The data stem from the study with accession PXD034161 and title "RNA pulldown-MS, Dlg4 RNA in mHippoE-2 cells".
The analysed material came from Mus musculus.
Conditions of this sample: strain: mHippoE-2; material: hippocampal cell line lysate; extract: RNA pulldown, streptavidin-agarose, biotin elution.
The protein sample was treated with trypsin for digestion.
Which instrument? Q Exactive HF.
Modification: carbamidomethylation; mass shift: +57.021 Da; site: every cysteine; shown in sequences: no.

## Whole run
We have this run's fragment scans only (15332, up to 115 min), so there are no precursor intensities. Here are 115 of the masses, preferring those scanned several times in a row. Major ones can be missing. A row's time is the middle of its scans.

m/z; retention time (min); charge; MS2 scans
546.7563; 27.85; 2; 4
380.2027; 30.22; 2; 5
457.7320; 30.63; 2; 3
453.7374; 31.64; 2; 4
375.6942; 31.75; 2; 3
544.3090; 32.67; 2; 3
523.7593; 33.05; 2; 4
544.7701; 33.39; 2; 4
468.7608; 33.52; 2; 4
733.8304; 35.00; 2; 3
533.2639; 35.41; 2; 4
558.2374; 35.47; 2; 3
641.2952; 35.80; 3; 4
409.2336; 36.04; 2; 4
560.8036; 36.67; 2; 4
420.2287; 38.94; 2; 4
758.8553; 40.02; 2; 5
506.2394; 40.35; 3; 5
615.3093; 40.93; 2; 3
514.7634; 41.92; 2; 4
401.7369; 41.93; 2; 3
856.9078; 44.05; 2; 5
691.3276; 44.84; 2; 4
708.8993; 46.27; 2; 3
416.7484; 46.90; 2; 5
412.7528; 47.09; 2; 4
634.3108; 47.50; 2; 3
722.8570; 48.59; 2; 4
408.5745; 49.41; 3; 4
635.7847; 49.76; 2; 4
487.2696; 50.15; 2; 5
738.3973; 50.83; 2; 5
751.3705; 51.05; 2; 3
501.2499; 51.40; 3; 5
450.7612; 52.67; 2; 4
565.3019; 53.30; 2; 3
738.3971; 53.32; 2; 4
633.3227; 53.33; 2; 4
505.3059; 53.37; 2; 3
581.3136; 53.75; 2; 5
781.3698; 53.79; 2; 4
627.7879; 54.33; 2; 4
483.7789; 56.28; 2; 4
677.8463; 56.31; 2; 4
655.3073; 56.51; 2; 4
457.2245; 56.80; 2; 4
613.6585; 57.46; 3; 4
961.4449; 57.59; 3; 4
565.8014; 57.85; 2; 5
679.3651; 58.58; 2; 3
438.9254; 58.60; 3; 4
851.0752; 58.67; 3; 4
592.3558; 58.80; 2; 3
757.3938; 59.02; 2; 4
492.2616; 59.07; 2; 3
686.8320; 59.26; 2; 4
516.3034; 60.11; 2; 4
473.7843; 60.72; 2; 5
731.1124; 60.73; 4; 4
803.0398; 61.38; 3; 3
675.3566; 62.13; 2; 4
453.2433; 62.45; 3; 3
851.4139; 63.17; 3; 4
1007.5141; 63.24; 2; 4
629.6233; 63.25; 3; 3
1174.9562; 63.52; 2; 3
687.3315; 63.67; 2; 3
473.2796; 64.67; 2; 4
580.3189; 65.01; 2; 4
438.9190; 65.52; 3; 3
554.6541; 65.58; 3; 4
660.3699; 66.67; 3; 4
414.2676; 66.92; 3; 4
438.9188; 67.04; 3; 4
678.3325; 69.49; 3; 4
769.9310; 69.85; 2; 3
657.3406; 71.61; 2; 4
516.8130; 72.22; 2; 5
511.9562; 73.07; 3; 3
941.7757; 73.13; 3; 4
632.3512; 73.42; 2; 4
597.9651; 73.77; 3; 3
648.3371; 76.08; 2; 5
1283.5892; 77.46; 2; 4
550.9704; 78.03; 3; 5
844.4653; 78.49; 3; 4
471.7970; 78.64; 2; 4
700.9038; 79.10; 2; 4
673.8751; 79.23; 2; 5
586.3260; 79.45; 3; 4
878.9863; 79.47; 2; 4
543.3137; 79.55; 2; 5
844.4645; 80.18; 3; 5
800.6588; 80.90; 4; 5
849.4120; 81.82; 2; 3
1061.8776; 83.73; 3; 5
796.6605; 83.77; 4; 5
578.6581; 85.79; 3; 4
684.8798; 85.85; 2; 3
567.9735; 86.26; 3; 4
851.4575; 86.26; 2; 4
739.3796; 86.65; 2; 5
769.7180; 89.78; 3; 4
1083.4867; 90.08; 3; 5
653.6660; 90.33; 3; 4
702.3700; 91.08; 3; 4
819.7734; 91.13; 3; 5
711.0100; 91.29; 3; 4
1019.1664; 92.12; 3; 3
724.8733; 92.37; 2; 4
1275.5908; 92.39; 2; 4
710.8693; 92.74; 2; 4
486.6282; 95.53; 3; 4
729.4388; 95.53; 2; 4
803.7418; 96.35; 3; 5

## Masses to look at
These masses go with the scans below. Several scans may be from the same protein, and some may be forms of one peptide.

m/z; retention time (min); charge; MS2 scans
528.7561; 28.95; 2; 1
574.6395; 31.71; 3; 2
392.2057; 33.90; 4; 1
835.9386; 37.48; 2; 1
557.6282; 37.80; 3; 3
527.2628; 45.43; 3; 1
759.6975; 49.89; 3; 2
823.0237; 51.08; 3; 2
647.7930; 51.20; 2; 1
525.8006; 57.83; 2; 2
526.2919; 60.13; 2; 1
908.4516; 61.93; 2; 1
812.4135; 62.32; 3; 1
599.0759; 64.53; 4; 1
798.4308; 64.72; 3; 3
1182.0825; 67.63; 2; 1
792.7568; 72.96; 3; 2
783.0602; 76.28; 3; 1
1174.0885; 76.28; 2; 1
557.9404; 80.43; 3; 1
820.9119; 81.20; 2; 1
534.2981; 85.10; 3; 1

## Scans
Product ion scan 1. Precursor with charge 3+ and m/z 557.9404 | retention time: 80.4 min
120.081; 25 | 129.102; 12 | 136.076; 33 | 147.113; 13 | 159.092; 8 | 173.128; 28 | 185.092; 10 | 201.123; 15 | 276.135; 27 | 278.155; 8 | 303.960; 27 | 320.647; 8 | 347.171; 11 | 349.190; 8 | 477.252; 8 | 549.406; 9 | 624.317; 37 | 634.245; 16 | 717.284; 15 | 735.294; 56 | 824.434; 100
Best candidate: DPYSGNTISLFQAMK
Match probability: 0.99
Runners-up: nothing close
Source protein: Plectin (Plec, Q9QXS1)
Ion assignments: imm. F = 120.081 | y1-H2O+ = 129.102 | imm. Y = 136.076 | y1+ = 147.113 | internal IS-CO = 173.128 | a2+ = 185.092 | internal IS = 201.123 | internal FQ = 276.135 | y2+ = 278.155 | internal FQA = 347.171 | y3+ = 349.190 | y4+ = 477.252 | y5+ = 624.317 | b6+ = 634.245 | b7-H2O+ = 717.284 | b7+ = 735.294 | y7+ = 824.434

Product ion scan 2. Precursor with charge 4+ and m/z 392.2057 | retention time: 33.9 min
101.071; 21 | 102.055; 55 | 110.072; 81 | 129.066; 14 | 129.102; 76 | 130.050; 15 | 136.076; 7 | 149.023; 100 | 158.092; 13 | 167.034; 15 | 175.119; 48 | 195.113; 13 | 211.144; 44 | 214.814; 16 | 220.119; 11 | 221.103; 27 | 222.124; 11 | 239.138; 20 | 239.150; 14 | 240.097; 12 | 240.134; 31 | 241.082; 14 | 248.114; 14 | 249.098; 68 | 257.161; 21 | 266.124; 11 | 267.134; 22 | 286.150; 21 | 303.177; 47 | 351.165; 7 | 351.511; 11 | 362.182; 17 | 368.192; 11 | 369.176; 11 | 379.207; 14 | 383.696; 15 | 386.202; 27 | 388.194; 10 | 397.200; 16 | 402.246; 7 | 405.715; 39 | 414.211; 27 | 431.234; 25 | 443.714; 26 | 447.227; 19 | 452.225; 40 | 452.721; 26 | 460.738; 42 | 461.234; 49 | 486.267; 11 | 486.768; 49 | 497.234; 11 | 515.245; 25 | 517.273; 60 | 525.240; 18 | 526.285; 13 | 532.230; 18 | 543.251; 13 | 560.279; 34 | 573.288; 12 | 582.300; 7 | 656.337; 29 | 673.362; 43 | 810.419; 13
Best candidate: KQEELQHLEQQR
Match probability: 0.99
Runners-up: nothing close
Source protein: Plectin (Plec, Q9QXS1)
Ion assignments: imm. Q = 101.071 | imm. E = 102.055 | imm. H = 110.072 | y1-NH3+ = 158.092 | y1+ = 175.119 | b2-H2O+ = 239.150 | b2-NH3+ = 240.134 | b2+ = 257.161 | internal QH = 266.124 | y2-NH3+ = 286.150 | y2+ = 303.177 | b3-H2O+ = 368.192 | b3-NH3+ = 369.176 | internal LQH = 379.207 | b3+ = 386.202 | y6-NH3++ = 397.200 | y6++ = 405.715 | y3-NH3+ = 414.211 | y3+ = 431.234 | b7++ = 447.227 | y7-H2O++ = 460.738 | y7-NH3++ = 461.234 | b4-H2O+ = 497.234 | b4+ = 515.245 | y8++ = 526.285 | y4-NH3+ = 543.251 | y4+ = 560.279 | y5-NH3+ = 656.337 | y5+ = 673.362 | y6+ = 810.419

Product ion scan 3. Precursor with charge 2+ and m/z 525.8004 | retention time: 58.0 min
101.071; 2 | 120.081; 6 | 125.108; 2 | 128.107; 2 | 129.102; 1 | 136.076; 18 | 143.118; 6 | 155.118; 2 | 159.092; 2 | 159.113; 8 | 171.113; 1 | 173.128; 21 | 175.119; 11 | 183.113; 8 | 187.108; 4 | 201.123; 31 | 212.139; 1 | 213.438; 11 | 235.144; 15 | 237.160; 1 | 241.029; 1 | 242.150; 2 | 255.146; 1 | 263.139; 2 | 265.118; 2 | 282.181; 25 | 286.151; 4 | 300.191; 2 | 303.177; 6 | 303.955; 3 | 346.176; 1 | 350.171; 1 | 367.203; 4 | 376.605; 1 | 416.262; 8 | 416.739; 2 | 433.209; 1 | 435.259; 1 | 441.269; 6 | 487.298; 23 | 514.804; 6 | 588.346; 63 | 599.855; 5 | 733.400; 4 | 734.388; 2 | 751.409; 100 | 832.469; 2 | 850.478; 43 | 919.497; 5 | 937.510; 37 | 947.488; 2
Best candidate: LSVYTALQR
Match probability: 0.99
Runners-up: nothing close
Source protein: Plectin (Plec, Q9QXS1)
Ion assignments: imm. Q = 101.071 | imm. Y = 136.076 | internal SV-CO = 159.113 | a2+ = 173.128 | y1+ = 175.119 | b2-H2O+ = 183.113 | internal SV = 187.108 | b2+ = 201.123 | internal VY-CO = 235.144 | internal LQ = 242.150 | internal VY = 263.139 | internal YT = 265.118 | b3-H2O+ = 282.181 | y2-NH3+ = 286.151 | b3+ = 300.191 | y2+ = 303.177 | internal SVY = 350.171 | y6-H2O++ = 367.203 | y3+ = 416.262 | y7-H2O++ = 416.739 | y4+ = 487.298 | y5+ = 588.346 | y6-H2O+ = 733.400 | y6-NH3+ = 734.388 | y6+ = 751.409 | y7-H2O+ = 832.469 | y7+ = 850.478 | y8-H2O+ = 919.497 | y8+ = 937.510

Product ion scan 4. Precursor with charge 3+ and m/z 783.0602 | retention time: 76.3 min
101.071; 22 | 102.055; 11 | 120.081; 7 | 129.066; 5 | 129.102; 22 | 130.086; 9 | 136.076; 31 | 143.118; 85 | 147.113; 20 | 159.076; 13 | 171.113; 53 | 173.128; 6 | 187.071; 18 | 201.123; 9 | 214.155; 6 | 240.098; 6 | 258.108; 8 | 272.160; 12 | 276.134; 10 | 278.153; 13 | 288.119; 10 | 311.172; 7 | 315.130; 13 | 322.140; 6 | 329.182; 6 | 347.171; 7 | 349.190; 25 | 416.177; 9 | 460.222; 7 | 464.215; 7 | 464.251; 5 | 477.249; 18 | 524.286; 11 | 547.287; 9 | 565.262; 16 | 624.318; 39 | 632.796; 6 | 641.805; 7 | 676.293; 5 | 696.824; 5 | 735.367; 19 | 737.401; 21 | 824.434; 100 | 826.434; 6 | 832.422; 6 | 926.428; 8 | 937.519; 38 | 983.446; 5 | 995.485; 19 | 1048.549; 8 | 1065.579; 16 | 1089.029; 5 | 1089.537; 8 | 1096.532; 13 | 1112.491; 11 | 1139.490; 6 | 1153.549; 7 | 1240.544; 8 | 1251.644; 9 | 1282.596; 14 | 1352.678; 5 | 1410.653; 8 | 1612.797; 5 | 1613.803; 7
Best candidate: AVTGYKDPYTGEQISLFQAMK
Match probability: 0.99
Runners-up: nothing close
Source protein: Plectin (Plec, Q9QXS1)
Ion assignments: imm. Q = 101.071 | imm. E = 102.055 | imm. F = 120.081 | y1-H2O+ = 129.102 | y1-NH3+ = 130.086 | imm. Y = 136.076 | a2+ = 143.118 | y1+ = 147.113 | internal TG = 159.076 | b2+ = 171.113 | internal VT-CO = 173.128 | internal GE = 187.071 | internal VT = 201.123 | internal EQ-H2O = 240.098 | internal EQ = 258.108 | b3+ = 272.160 | internal FQ = 276.134 | y2+ = 278.153 | internal TGE = 288.119 | b4-H2O+ = 311.172 | internal GEQ = 315.130 | internal TGY = 322.140 | b4+ = 329.182 | internal FQA = 347.171 | y3+ = 349.190 | internal TGEQ = 416.177 | y4-NH3+ = 460.222 | internal GYKD = 464.215 | y4+ = 477.249 | y9-H2O++ = 524.286 | y5+ = 624.318 | b12-H2O++ = 632.796 | b12++ = 641.805 | internal PYTGEQ = 676.293 | b13-H2O++ = 696.824 | b7+ = 735.367 | y6+ = 737.401 | y7+ = 824.434 | b8+ = 832.422 | y8+ = 937.519 | b9+ = 995.485 | y9-NH3+ = 1048.549 | y9+ = 1065.579 | y19++ = 1089.029 | y19++ isotope = 1089.537 | b10+ = 1096.532 | b11+ = 1153.549 | y11+ = 1251.644 | b12+ = 1282.596 | y12+ = 1352.678 | b13+ = 1410.653 | y14+ = 1612.797 | y14+ isotope = 1613.803

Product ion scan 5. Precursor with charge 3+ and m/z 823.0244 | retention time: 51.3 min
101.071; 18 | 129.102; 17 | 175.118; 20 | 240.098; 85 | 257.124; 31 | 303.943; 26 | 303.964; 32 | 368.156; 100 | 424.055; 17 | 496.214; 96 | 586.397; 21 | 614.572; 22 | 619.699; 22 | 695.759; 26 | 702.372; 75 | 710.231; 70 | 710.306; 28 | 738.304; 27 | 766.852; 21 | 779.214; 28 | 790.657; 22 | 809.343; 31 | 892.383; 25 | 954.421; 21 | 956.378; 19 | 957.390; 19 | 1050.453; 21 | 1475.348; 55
Best candidate: [-17.0265]-QQQQMEQEKQELM[+15.9949]ASM[+15.9949]EEAR
Match probability: 0.90
Runners-up: nothing close
Source protein: Plectin (Plec, Q9QXS1)
Ion assignments: imm. Q = 101.071 | y1+ = 175.118 | b2+ = 240.098 | internal QQ = 257.124 | b3+ = 368.156 | b4+ = 496.214 | y6+ = 738.304 | y7+ = 809.343 | y8-CH4SO+ = 892.383 | y8+ = 956.378 | y17++ = 1050.453

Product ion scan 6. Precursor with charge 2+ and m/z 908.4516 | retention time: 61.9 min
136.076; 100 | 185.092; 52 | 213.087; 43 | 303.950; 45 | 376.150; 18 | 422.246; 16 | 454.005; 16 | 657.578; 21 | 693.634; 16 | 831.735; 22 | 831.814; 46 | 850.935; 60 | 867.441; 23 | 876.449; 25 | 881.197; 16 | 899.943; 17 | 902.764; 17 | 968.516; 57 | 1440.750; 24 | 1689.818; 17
Best candidate: DPYSGNTISLFQAM[+15.9949]KK
Match probability: 0.90
Runners-up: nothing close
Source protein: Plectin (Plec, Q9QXS1)
Ion assignments: imm. Y = 136.076 | a2+ = 185.092 | b2+ = 213.087 | b3+ = 376.150 | y3+ = 422.246 | y15++ = 850.935 | parent-CH4SO++ = 876.449 | parent-NH3++ = 899.943 | y8+ = 968.516 | y13+ = 1440.750

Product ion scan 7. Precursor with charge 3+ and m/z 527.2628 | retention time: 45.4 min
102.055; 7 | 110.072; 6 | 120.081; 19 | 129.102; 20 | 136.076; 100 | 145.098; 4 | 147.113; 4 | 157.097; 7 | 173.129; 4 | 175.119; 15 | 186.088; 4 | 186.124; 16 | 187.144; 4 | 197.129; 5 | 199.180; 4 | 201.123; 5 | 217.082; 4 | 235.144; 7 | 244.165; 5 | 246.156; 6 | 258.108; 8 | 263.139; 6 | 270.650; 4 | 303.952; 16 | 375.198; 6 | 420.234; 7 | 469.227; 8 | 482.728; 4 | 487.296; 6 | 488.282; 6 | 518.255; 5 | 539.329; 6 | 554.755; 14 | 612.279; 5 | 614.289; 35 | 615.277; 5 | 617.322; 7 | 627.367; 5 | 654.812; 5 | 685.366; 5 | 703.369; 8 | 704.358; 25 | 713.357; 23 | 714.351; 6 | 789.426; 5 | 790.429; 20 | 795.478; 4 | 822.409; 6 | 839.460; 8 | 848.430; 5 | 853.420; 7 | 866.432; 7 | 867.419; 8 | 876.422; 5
Best candidate: ARQEEVYSELQ[+0.9840]AR
Match probability: 0.99
Runners-up: nothing close
Source protein: Plectin (Plec, Q9QXS1)
Ion assignments: imm. E = 102.055 | imm. Y = 136.076 | y1+ = 175.119 | internal SE = 217.082 | internal VY-CO = 235.144 | y2+ = 246.156 | internal QE = 258.108 | internal VY = 263.139 | y3+ = 375.198 | y4+ = 488.282 | b5+ = 614.289 | y5+ = 617.322 | a6+ = 685.366 | y6+ = 704.358 | b6+ = 713.357 | a7+ = 848.430 | y7+ = 867.419 | b7+ = 876.422

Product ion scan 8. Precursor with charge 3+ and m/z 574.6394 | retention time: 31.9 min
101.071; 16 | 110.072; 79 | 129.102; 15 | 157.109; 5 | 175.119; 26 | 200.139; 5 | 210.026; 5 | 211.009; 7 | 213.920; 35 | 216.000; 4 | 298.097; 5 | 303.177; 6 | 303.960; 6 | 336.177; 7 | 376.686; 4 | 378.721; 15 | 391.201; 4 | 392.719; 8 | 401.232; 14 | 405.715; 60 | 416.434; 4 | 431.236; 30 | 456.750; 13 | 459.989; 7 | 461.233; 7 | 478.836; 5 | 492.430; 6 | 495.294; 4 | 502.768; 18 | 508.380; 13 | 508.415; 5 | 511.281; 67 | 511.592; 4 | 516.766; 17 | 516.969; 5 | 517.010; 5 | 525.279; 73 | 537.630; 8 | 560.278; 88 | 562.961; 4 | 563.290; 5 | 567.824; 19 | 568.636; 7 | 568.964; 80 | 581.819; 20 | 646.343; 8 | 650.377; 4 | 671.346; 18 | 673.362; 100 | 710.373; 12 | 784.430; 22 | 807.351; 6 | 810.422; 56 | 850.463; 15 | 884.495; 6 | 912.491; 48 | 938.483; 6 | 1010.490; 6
Compared with scan 2, the neutral mass is about 156.10 Da heavier. The peaks in common include scan 2's y1+, y2+, y3+, y4+, y5+, y6+ and y6++. Shifted by that mass, divided by the ion's charge: that scan's b4+ to 671.346 (b5+ here), b7++ to 525.279 (b8++ here).
Best candidate: RKQEELQHLEQQR
Match probability: 0.99
Runners-up: nothing close
Source protein: Plectin (Plec, Q9QXS1)
Ion assignments: imm. Q = 101.071 | imm. H = 110.072 | y1-H2O+ = 157.109 | y1+ = 175.119 | y2+ = 303.177 | b5++ = 336.177 | b6++ = 392.719 | y6++ = 405.715 | y3+ = 431.236 | b7++ = 456.750 | y7-NH3++ = 461.233 | b8-NH3++ = 516.766 | b8++ = 525.279 | y4+ = 560.278 | parent-H2O+++ = 568.636 | parent-NH3+++ = 568.964 | b9++ = 581.819 | b10++ = 646.343 | b5+ = 671.346 | y5+ = 673.362 | b11++ = 710.373 | b6+ = 784.430 | y6+ = 810.422 | a7+ = 884.495 | b7+ = 912.491 | y7+ = 938.483

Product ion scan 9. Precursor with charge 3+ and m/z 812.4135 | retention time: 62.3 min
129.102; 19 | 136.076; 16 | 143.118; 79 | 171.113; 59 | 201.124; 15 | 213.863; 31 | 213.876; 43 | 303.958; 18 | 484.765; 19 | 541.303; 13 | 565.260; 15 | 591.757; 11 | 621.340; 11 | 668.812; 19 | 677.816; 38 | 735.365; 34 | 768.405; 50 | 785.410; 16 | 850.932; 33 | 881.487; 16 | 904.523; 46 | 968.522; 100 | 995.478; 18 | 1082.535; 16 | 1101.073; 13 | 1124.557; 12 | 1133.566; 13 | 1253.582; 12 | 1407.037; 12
Against scan 6, this peptide measures about 619.33 Da heavier. Shared peaks include scan 6's y8+ and y15++. Moved by the same mass: that scan's b3+ to 995.478 (b9+ here).
Best candidate: AVTGYKDPYSGNTISLFQAM[+15.9949]KK
Match probability: 0.90
Runners-up: nothing close
Source protein: Plectin (Plec, Q9QXS1)
Ion assignments: y1-H2O+ = 129.102 | imm. Y = 136.076 | a2+ = 143.118 | b2+ = 171.113 | internal VT = 201.124 | y8++ = 484.765 | y9++ = 541.303 | y5+ = 621.340 | b13-H2O++ = 668.812 | b13++ = 677.816 | b7+ = 735.365 | y6+ = 768.405 | y15++ = 850.932 | y7+ = 881.487 | y8-CH4SO+ = 904.523 | y8+ = 968.522 | b9+ = 995.478 | b10+ = 1082.535 | y20-NH3++ = 1124.557 | b12+ = 1253.582

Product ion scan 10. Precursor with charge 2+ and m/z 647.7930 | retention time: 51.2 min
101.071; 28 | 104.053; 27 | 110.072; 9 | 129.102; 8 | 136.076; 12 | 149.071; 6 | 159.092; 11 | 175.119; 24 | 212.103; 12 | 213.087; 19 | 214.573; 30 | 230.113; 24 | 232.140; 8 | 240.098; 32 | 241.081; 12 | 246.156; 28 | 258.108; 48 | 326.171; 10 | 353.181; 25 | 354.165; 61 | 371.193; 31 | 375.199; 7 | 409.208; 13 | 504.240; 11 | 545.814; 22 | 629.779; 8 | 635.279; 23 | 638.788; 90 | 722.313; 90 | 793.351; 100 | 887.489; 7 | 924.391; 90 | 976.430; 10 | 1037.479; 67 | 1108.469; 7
Best candidate: QELMASMEEAR
Match probability: 0.99
Runners-up: nothing close
Source protein: Plectin (Plec, Q9QXS1)
Ion assignments: a1+ = 101.071 | imm. M = 104.053 | y1+ = 175.119 | a2+ = 230.113 | b2-H2O+ = 240.098 | b2-NH3+ = 241.081 | y2+ = 246.156 | b2+ = 258.108 | b3-H2O+ = 353.181 | b3-NH3+ = 354.165 | b3+ = 371.193 | y3+ = 375.199 | y4+ = 504.240 | y5+ = 635.279 | parent-H2O++ = 638.788 | y6+ = 722.313 | y7+ = 793.351 | y8+ = 924.391 | y9+ = 1037.479

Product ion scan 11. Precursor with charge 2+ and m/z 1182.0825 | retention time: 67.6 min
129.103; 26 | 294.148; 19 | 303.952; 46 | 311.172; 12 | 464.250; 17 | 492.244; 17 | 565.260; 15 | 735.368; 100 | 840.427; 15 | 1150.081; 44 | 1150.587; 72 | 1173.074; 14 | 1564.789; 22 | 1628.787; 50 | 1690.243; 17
Against scan 4, the neutral mass is about 15.99 Da heavier. Recurring here: scan 4's b7+. Shifted by that mass: that scan's y2+ to 294.148, y7+ to 840.427, y14+ to 1628.787.
Best candidate: AVTGYKDPYTGEQISLFQAM[+15.9949]K
Match probability: 0.60
Runners-up: nothing close
Source protein: Plectin (Plec, Q9QXS1), if the peptide is right
Ion assignments: y1-H2O+ = 129.103 | y2+ = 294.148 | b4-H2O+ = 311.172 | a5+ = 464.250 | b5+ = 492.244 | b7+ = 735.368 | y7+ = 840.427 | parent-CH4SO++ = 1150.081 | parent-CH4SO++ isotope = 1150.587 | parent-H2O++ = 1173.074 | y14-CH4SO+ = 1564.789 | y14+ = 1628.787

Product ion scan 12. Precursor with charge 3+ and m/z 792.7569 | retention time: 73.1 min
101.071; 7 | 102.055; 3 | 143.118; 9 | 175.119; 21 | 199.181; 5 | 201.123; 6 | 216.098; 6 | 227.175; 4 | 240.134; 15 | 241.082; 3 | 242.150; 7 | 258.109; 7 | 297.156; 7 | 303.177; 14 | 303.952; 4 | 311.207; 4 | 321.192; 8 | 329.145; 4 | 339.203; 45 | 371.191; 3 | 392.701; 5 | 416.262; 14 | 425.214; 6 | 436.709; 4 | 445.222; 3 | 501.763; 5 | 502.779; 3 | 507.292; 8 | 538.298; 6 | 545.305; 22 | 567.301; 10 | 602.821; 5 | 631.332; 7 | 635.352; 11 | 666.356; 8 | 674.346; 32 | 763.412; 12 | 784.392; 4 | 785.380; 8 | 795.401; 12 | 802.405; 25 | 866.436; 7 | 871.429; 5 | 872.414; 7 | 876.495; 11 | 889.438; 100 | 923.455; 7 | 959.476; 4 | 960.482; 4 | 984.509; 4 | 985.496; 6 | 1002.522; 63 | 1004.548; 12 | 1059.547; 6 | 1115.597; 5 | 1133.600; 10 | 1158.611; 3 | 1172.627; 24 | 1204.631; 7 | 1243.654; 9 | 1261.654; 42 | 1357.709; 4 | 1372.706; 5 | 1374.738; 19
Best candidate: [-17.0265]-QKVPAQQLQEAGILSQEELQR
Match probability: 0.99
Runners-up: nothing close
Source protein: Plectin (Plec, Q9QXS1)
Ion assignments: imm. Q = 101.071 | imm. E = 102.055 | y1+ = 175.119 | internal IL-CO = 199.181 | internal LS = 201.123 | internal SQ = 216.098 | internal IL = 227.175 | b2+ = 240.134 | internal QL = 242.150 | internal QE = 258.109 | internal PAQ = 297.156 | y2+ = 303.177 | a3+ = 311.207 | b3-H2O+ = 321.192 | internal QEA = 329.145 | b3+ = 339.203 | internal LQE = 371.191 | y6-H2O++ = 392.701 | y3+ = 416.262 | internal PAQQ = 425.214 | y7-NH3++ = 436.709 | y7++ = 445.222 | y8++ = 501.763 | b9++ = 502.779 | b5+ = 507.292 | internal PAQQL = 538.298 | y4+ = 545.305 | b10++ = 567.301 | b11++ = 602.821 | b12++ = 631.332 | b6+ = 635.352 | internal PAQQLQ = 666.356 | y5+ = 674.346 | b7+ = 763.412 | y6-H2O+ = 784.392 | y6-NH3+ = 785.380 | y6+ = 802.405 | y7-H2O+ = 871.429 | y7-NH3+ = 872.414 | b8+ = 876.495 | y7+ = 889.438 | y8-H2O+ = 984.509 | y8-NH3+ = 985.496 | y8+ = 1002.522 | b9+ = 1004.548 | y9+ = 1115.597 | b10+ = 1133.600 | y10+ = 1172.627 | b11+ = 1204.631 | y11+ = 1243.654 | b12+ = 1261.654 | b13-NH3+ = 1357.709 | y12+ = 1372.706 | b13+ = 1374.738

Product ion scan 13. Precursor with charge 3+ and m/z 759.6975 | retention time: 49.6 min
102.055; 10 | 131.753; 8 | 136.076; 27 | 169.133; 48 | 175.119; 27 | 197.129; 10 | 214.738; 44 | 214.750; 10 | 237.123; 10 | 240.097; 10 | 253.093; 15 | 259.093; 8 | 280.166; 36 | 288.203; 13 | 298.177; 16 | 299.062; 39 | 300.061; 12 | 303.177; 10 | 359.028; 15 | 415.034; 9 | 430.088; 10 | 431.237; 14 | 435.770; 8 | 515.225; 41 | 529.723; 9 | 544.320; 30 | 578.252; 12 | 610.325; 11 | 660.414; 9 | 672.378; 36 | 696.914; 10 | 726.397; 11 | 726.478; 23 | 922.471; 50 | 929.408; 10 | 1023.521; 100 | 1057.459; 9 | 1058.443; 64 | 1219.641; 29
Best candidate: VYHDPSTQ[+0.9840]EPVTYSQLQQR
Match probability: 0.90
Runners-up: nothing close
Source protein: Plectin (Plec, Q9QXS1)
Ion assignments: imm. E = 102.055 | imm. Y = 136.076 | internal PV-CO = 169.133 | y1+ = 175.119 | internal PV = 197.129 | internal HD = 253.093 | internal Q[+0.9840]E = 259.093 | internal PVT-H2O = 280.166 | internal PVT = 298.177 | y2+ = 303.177 | y3+ = 431.237 | b4+ = 515.225 | b9++ = 529.723 | y4+ = 544.320 | b10++ = 578.252 | y10++ = 610.325 | y5+ = 672.378 | y7+ = 922.471 | b8+ = 929.408 | y8+ = 1023.521 | b9+ = 1058.443 | y10+ = 1219.641

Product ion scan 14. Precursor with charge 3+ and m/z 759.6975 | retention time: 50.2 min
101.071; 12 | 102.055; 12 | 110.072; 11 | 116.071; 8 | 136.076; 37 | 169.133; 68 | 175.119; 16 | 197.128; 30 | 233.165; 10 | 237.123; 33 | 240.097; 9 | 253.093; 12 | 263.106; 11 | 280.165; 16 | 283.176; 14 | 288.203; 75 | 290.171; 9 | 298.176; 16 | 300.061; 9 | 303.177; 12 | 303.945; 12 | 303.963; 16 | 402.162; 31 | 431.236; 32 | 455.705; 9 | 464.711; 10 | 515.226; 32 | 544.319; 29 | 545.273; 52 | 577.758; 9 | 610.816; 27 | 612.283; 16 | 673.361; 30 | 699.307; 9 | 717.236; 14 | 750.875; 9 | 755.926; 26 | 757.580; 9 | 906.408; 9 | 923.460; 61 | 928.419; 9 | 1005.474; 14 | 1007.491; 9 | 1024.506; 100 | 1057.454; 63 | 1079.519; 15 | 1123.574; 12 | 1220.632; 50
Same precursor as scan 13. A modification may sit on another residue here, which would move the fragments between the two sites. Shared peaks include that scan's b4+, y1+, y2+, y3+ and y4+.
Best candidate: VYHDPSTQEPVTYSQ[+0.9840]LQQR
Match probability: 0.99
Runners-up: nothing close
Source protein: Plectin (Plec, Q9QXS1)
Ion assignments: imm. Q = 101.071 | imm. E = 102.055 | imm. H = 110.072 | imm. Y = 136.076 | internal PV-CO = 169.133 | y1+ = 175.119 | internal PV = 197.128 | internal HD = 253.093 | internal PVT-H2O = 280.165 | internal PVT = 298.176 | y2+ = 303.177 | y3+ = 431.236 | b8-H2O++ = 455.705 | b8++ = 464.711 | b4+ = 515.226 | y4+ = 544.319 | b10++ = 577.758 | y10++ = 610.816 | b5+ = 612.283 | y5+ = 673.361 | b6+ = 699.307 | y7+ = 923.460 | b8+ = 928.419 | y8-NH3+ = 1007.491 | y8+ = 1024.506 | b9+ = 1057.454 | y9+ = 1123.574 | y10+ = 1220.632

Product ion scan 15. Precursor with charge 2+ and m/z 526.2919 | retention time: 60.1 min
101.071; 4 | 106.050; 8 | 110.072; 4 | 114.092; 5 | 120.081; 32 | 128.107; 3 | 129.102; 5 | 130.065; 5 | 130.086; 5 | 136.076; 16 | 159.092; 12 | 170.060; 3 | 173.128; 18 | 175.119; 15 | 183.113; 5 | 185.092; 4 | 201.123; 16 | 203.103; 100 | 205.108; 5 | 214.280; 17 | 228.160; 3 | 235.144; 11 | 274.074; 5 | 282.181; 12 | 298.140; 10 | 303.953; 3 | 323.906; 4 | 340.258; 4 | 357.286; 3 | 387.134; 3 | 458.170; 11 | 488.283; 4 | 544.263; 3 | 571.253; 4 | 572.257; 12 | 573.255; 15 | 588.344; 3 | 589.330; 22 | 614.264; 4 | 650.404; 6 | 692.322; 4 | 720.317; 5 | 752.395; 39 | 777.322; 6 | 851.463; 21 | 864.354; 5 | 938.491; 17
Against scan 3, the neutral mass is about 0.98 Da heavier. Shared peaks include that scan's b2+ and y1+. Shifted by that mass: that scan's y4+ to 488.283, y5+ to 589.330, y6+ to 752.395, y7+ to 851.463, y8+ to 938.491.
Best candidate: LSVYTALQ[+0.9840]R
Match probability: 0.95
Runners-up: nothing close
Source protein: Plectin (Plec, Q9QXS1)
Ion assignments: imm. Y = 136.076 | a2+ = 173.128 | y1+ = 175.119 | b2-H2O+ = 183.113 | b2+ = 201.123 | b3-H2O+ = 282.181 | y4+ = 488.283 | y5+ = 589.330 | y6+ = 752.395 | y7+ = 851.463 | y8+ = 938.491

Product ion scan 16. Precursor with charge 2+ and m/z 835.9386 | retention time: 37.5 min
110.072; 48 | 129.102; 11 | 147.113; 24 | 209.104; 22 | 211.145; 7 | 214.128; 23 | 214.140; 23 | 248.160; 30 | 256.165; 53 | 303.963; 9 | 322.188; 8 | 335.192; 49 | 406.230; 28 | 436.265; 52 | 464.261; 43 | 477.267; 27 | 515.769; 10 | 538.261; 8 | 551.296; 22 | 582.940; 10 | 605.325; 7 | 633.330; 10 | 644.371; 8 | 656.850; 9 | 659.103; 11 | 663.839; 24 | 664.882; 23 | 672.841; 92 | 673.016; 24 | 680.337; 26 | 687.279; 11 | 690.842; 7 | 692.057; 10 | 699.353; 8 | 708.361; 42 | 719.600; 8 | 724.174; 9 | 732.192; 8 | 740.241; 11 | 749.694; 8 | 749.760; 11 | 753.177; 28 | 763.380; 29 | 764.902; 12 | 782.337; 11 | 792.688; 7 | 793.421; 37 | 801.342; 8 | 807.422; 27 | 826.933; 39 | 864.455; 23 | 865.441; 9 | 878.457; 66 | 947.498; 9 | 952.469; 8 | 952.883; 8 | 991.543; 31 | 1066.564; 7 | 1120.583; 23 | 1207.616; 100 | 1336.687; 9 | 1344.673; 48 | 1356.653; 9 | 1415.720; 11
Best candidate: AALAHSEIATTQAASTK
Match probability: 0.99
Runners-up: nothing close
Source protein: Plectin (Plec, Q9QXS1)
Ion assignments: imm. H = 110.072 | y1-H2O+ = 129.102 | y1+ = 147.113 | internal AH = 209.104 | y2+ = 248.160 | b3+ = 256.165 | internal LAH = 322.188 | y3+ = 335.192 | y4+ = 406.230 | a5+ = 436.265 | b5+ = 464.261 | y5+ = 477.267 | b6+ = 551.296 | y6+ = 605.325 | b13++ = 633.330 | y13-H2O++ = 663.839 | y13++ = 672.841 | b7+ = 680.337 | y14-H2O++ = 699.353 | y14++ = 708.361 | y15++ = 764.902 | b8+ = 793.421 | y8+ = 807.422 | parent-H2O++ = 826.933 | b9+ = 864.455 | y9+ = 878.457 | b10-H2O+ = 947.498 | y10+ = 991.543 | y11+ = 1120.583 | y12+ = 1207.616 | b14+ = 1336.687 | y13+ = 1344.673 | y14+ = 1415.720

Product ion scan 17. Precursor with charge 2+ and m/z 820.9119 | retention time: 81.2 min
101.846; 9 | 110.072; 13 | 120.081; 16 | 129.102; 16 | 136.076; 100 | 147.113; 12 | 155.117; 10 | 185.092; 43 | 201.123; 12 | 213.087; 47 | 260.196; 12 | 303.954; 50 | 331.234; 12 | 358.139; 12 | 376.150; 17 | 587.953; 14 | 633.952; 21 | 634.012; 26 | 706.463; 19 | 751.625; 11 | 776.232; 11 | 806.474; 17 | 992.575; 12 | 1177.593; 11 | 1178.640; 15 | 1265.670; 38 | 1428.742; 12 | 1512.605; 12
Best candidate: DPYSGQ[+0.9840]SVSLFQALK
Match probability: 0.98
Runners-up: nothing close
Source protein: Plectin (Plec, Q9QXS1)
Ion assignments: imm. F = 120.081 | y1-H2O+ = 129.102 | imm. Y = 136.076 | y1+ = 147.113 | a2+ = 185.092 | internal SL = 201.123 | b2+ = 213.087 | y2+ = 260.196 | y3+ = 331.234 | b3-H2O+ = 358.139 | b3+ = 376.150 | y7+ = 806.474 | y9+ = 992.575 | y11+ = 1178.640 | y12+ = 1265.670 | y13+ = 1428.742

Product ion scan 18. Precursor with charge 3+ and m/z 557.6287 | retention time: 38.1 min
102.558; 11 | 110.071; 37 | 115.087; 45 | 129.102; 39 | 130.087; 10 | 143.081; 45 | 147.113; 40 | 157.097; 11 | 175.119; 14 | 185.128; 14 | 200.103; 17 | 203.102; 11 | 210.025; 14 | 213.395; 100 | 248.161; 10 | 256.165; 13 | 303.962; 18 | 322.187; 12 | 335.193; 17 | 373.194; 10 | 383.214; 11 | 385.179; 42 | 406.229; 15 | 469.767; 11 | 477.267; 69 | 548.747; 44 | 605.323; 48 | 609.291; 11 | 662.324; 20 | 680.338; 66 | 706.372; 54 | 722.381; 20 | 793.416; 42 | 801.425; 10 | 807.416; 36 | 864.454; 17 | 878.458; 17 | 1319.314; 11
Same neutral mass as scan 16, at another charge. Recurring here: that scan's y1+, y2+, y3+, y4+, y5+, y6+, y8+ and y9+.
Best candidate: AALAHSEIATTQAASTK
Match probability: 0.99
Runners-up: nothing close
Source protein: Plectin (Plec, Q9QXS1)
Ion assignments: imm. H = 110.071 | a2+ = 115.087 | y1-H2O+ = 129.102 | y1-NH3+ = 130.087 | b2+ = 143.081 | y1+ = 147.113 | internal AL = 185.128 | internal QA = 200.103 | internal TT = 203.102 | y2+ = 248.161 | b3+ = 256.165 | internal LAH = 322.187 | y3+ = 335.193 | y4+ = 406.229 | y5+ = 477.267 | y6+ = 605.323 | b7-H2O+ = 662.324 | b7+ = 680.338 | y7+ = 706.372 | b8+ = 793.416 | y8+ = 807.416 | b9+ = 864.454 | y9+ = 878.458

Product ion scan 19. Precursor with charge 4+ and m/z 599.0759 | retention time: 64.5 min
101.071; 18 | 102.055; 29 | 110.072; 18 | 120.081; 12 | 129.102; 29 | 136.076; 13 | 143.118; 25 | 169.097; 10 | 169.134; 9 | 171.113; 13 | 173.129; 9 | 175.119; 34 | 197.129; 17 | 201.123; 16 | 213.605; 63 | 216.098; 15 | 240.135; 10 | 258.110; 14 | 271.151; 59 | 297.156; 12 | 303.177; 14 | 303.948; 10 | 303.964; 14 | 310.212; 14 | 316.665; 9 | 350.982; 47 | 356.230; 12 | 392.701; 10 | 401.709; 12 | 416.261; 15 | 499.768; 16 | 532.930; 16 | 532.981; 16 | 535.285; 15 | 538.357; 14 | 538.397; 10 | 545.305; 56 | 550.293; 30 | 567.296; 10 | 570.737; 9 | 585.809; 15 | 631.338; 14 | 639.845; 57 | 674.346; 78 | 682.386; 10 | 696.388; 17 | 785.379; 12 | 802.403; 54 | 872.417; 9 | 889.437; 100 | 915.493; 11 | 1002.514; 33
Compared with scan 12, this peptide measures about 17.03 Da heavier. Shared peaks include scan 12's y1+, y2+, y3+, y4+, y5+, y6+, y7+ and y8+. Moved by the same mass, divided by the ion's charge: that scan's b3+ to 356.230, b12++ to 639.845.
Best candidate: QKVPAQQLQEAGILSQEELQR
Match probability: 0.99
Runners-up: nothing close
Source protein: Plectin (Plec, Q9QXS1)
Ion assignments: a1+ = 101.071 | imm. E = 102.055 | b2-H2O++ = 120.081 | internal GI-CO = 143.118 | internal PA = 169.097 | internal VP-CO = 169.134 | internal GI = 171.113 | internal LS-CO = 173.129 | y1+ = 175.119 | internal VP = 197.129 | internal LS = 201.123 | internal SQ = 216.098 | b2-NH3+ = 240.135 | internal QE = 258.110 | internal PAQ = 297.156 | y2+ = 303.177 | b3+ = 356.230 | y6-H2O++ = 392.701 | y6++ = 401.709 | y3+ = 416.261 | y4+ = 545.305 | b10-NH3++ = 567.296 | b12-NH3++ = 631.338 | b12++ = 639.845 | y5+ = 674.346 | b13++ = 696.388 | y6-NH3+ = 785.379 | y6+ = 802.403 | y7-NH3+ = 872.417 | y7+ = 889.437 | y8+ = 1002.514

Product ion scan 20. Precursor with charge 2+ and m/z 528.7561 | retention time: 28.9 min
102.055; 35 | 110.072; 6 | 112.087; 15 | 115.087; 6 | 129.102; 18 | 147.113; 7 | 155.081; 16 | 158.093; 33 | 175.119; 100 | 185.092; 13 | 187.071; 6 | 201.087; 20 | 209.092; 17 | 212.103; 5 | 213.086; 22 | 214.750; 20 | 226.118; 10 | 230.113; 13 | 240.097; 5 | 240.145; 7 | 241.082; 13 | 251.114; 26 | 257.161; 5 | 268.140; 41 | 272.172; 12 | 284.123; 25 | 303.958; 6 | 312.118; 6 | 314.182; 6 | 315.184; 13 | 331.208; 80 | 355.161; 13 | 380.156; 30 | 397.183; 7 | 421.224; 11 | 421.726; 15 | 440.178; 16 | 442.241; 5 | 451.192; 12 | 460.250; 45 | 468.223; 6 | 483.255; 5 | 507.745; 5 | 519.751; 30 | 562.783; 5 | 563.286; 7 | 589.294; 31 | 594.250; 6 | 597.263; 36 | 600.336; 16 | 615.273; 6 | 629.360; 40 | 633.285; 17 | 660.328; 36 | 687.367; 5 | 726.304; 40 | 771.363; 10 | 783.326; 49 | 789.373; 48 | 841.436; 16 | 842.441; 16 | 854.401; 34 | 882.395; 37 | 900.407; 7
Best candidate: [-17.0265]-QREAEEGVR
Match probability: 0.99
Runners-up: nothing close
Source protein: Plectin (Plec, Q9QXS1)
Ion assignments: imm. E = 102.055 | imm. R-NH3 = 112.087 | y1-NH3+ = 158.093 | y1+ = 175.119 | internal EG = 187.071 | internal EA = 201.087 | a2+ = 240.145 | b2-NH3+ = 251.114 | y2-NH3+ = 257.161 | b2+ = 268.140 | y3-NH3+ = 314.182 | y3+ = 331.208 | b3-NH3+ = 380.156 | b3+ = 397.183 | y4-H2O+ = 442.241 | b4-NH3+ = 451.192 | y4+ = 460.250 | b4+ = 468.223 | parent-H2O++ = 519.751 | y5+ = 589.294 | b5+ = 597.263 | y6+ = 660.328 | b6+ = 726.304 | y7-H2O+ = 771.363 | b7+ = 783.326 | y7+ = 789.373 | a8+ = 854.401 | b8+ = 882.395

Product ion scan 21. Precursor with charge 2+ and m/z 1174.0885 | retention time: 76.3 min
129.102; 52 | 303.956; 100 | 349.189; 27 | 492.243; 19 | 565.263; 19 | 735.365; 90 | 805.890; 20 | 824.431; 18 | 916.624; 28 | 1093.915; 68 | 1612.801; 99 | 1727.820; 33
Same neutral mass as scan 4, in a different charge state and at about the same time. Recurring here: that scan's b7+, y3+, y7+ and y14+.
Best candidate: AVTGYKDPYTGEQISLFQAMK
Match probability: 0.90
Runners-up: nothing close
Source protein: Plectin (Plec, Q9QXS1)
Ion assignments: y1-H2O+ = 129.102 | y3+ = 349.189 | b5+ = 492.243 | b7+ = 735.365 | b15++ = 805.890 | y7+ = 824.431 | y14+ = 1612.801 | y15+ = 1727.820

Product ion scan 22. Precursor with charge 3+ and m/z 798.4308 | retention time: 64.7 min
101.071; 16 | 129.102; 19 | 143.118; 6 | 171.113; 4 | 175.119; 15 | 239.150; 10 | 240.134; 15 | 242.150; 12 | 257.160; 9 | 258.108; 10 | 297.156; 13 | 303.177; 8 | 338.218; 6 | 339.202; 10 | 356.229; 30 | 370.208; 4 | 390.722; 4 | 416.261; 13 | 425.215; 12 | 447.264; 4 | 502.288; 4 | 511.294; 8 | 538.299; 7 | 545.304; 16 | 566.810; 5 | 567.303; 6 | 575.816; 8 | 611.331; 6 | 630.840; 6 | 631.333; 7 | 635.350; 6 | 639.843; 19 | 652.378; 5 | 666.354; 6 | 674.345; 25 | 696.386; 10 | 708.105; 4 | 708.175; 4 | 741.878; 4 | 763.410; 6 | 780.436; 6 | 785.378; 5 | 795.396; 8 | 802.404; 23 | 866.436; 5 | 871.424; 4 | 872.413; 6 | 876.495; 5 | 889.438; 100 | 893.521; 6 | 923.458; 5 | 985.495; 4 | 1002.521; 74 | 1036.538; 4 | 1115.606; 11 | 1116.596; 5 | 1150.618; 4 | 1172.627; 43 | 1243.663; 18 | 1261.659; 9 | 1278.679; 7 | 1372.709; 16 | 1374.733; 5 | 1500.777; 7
The same neutral mass as scan 19, in a different charge state and at about the same time. Recurring here: that scan's y1+, y2+, y3+, y4+, y5+, y6+, y7+ and y8+.
Best candidate: QKVPAQQLQEAGILSQEELQR
Match probability: 0.99
Runners-up: nothing close
Source protein: Plectin (Plec, Q9QXS1)
Ion assignments: a1+ = 101.071 | internal GI-CO = 143.118 | internal GI = 171.113 | y1+ = 175.119 | b2-H2O+ = 239.150 | b2-NH3+ = 240.134 | internal QL = 242.150 | b2+ = 257.160 | internal QE = 258.108 | internal PAQ = 297.156 | y2+ = 303.177 | b3-H2O+ = 338.218 | b3-NH3+ = 339.202 | b3+ = 356.229 | internal QQL = 370.208 | b7++ = 390.722 | y3+ = 416.261 | internal PAQQ = 425.215 | b8++ = 447.264 | b9-H2O++ = 502.288 | b9++ = 511.294 | internal PAQQL = 538.299 | y4+ = 545.304 | b10-H2O++ = 566.810 | b10-NH3++ = 567.303 | b10++ = 575.816 | b11++ = 611.331 | b12-H2O++ = 630.840 | b12-NH3++ = 631.333 | b6-NH3+ = 635.350 | b12++ = 639.843 | b6+ = 652.378 | internal PAQQLQ = 666.354 | y5+ = 674.345 | b13++ = 696.386 | y13-H2O++ = 741.878 | b7-NH3+ = 763.410 | b7+ = 780.436 | y6-NH3+ = 785.378 | y6+ = 802.404 | y7-H2O+ = 871.424 | y7-NH3+ = 872.413 | b8-NH3+ = 876.495 | y7+ = 889.438 | b8+ = 893.521 | y8-NH3+ = 985.495 | y8+ = 1002.521 | y9+ = 1115.606 | b10+ = 1150.618 | y10+ = 1172.627 | y11+ = 1243.663 | b12-NH3+ = 1261.659 | b12+ = 1278.679 | y12+ = 1372.709 | b13-NH3+ = 1374.733 | y13+ = 1500.777

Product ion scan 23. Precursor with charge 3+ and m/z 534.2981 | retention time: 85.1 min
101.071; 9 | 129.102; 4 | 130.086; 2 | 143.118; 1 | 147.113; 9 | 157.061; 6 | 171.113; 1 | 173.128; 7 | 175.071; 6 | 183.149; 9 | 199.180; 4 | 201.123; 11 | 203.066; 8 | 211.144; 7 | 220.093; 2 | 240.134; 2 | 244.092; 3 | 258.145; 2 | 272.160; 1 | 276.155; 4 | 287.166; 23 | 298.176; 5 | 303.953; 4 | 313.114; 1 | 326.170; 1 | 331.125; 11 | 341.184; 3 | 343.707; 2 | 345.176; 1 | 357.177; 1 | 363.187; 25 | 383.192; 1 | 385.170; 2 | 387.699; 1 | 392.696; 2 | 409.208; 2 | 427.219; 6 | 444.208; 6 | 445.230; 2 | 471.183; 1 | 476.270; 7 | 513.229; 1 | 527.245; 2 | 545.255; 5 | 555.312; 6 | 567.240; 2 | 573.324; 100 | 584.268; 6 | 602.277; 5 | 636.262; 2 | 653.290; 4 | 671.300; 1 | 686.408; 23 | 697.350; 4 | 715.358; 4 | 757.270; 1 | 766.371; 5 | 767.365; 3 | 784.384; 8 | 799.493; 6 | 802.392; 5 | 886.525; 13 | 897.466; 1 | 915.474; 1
Best candidate: SDQLTGLSLLPLSEK
Match probability: 0.99
Runners-up: nothing close
Source protein: Plectin (Plec, Q9QXS1)
Ion assignments: imm. Q = 101.071 | y1-H2O+ = 129.102 | y1-NH3+ = 130.086 | internal GL-CO = 143.118 | y1+ = 147.113 | internal GL = 171.113 | internal LS-CO = 173.128 | a2+ = 175.071 | internal LP-CO = 183.149 | internal LS = 201.123 | b2+ = 203.066 | internal LP = 211.144 | internal DQ = 244.092 | y2-H2O+ = 258.145 | internal LTG = 272.160 | y2+ = 276.155 | y5++ = 287.166 | internal PLS = 298.176 | b3-H2O+ = 313.114 | b3+ = 331.125 | y6++ = 343.707 | y3-H2O+ = 345.176 | internal DQL = 357.177 | y3+ = 363.187 | internal PLSE = 427.219 | b4+ = 444.208 | y4+ = 476.270 | b5-H2O+ = 527.245 | b5+ = 545.255 | y5-H2O+ = 555.312 | y5+ = 573.324 | b6-H2O+ = 584.268 | b6+ = 602.277 | y6+ = 686.408 | b7-H2O+ = 697.350 | b7+ = 715.358 | b8-H2O+ = 784.384 | y7+ = 799.493 | b8+ = 802.392 | y8+ = 886.525 | b9-H2O+ = 897.466 | b9+ = 915.474

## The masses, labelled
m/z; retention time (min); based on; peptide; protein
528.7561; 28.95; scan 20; [-17.0265]-QREAEEGVR; Plec
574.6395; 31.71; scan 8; RKQEELQHLEQQR; Plec
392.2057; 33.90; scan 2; KQEELQHLEQQR; Plec
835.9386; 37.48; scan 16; AALAHSEIATTQAASTK; Plec
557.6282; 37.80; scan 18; AALAHSEIATTQAASTK; Plec
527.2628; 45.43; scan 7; ARQEEVYSELQ[+0.9840]AR; Plec
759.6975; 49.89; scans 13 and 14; VYHDPSTQEPVTYSQ[+0.9840]LQQR; Plec
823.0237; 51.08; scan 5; [-17.0265]-QQQQMEQEKQELM[+15.9949]ASM[+15.9949]EEAR; Plec
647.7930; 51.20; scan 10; QELMASMEEAR; Plec
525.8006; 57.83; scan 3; LSVYTALQR; Plec
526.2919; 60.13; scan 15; LSVYTALQ[+0.9840]R; Plec
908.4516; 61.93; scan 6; DPYSGNTISLFQAM[+15.9949]KK; Plec
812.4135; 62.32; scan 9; AVTGYKDPYSGNTISLFQAM[+15.9949]KK; Plec
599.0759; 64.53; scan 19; QKVPAQQLQEAGILSQEELQR; Plec
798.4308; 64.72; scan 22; QKVPAQQLQEAGILSQEELQR; Plec
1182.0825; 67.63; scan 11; AVTGYKDPYTGEQISLFQAM[+15.9949]K (uncertain); Plec, if the peptide is right
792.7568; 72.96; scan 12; [-17.0265]-QKVPAQQLQEAGILSQEELQR; Plec
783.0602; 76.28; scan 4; AVTGYKDPYTGEQISLFQAMK; Plec
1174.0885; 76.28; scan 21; AVTGYKDPYTGEQISLFQAMK; Plec
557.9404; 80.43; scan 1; DPYSGNTISLFQAMK; Plec
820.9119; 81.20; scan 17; DPYSGQ[+0.9840]SVSLFQALK; Plec
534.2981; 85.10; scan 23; SDQLTGLSLLPLSEK; Plec

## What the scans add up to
- Scans 1, 2, 3, 4, 5, 6, 7, 8, 9, 10, 12, 13, 14, 15, 16, 17, 18, 19, 20, 21, 22 and 23: 16 peptides of Plectin (Plec, Q9QXS1). These scans cover residues 2682-2701, 2704-2725, 2752-2768, 2795-2815, 2854-2862, 2917-2937, 3251-3265, 3324-3342, 3345-3359, 3363-3375 and 3576-3597 of its 4691 residues. Scan 11 may belong here too.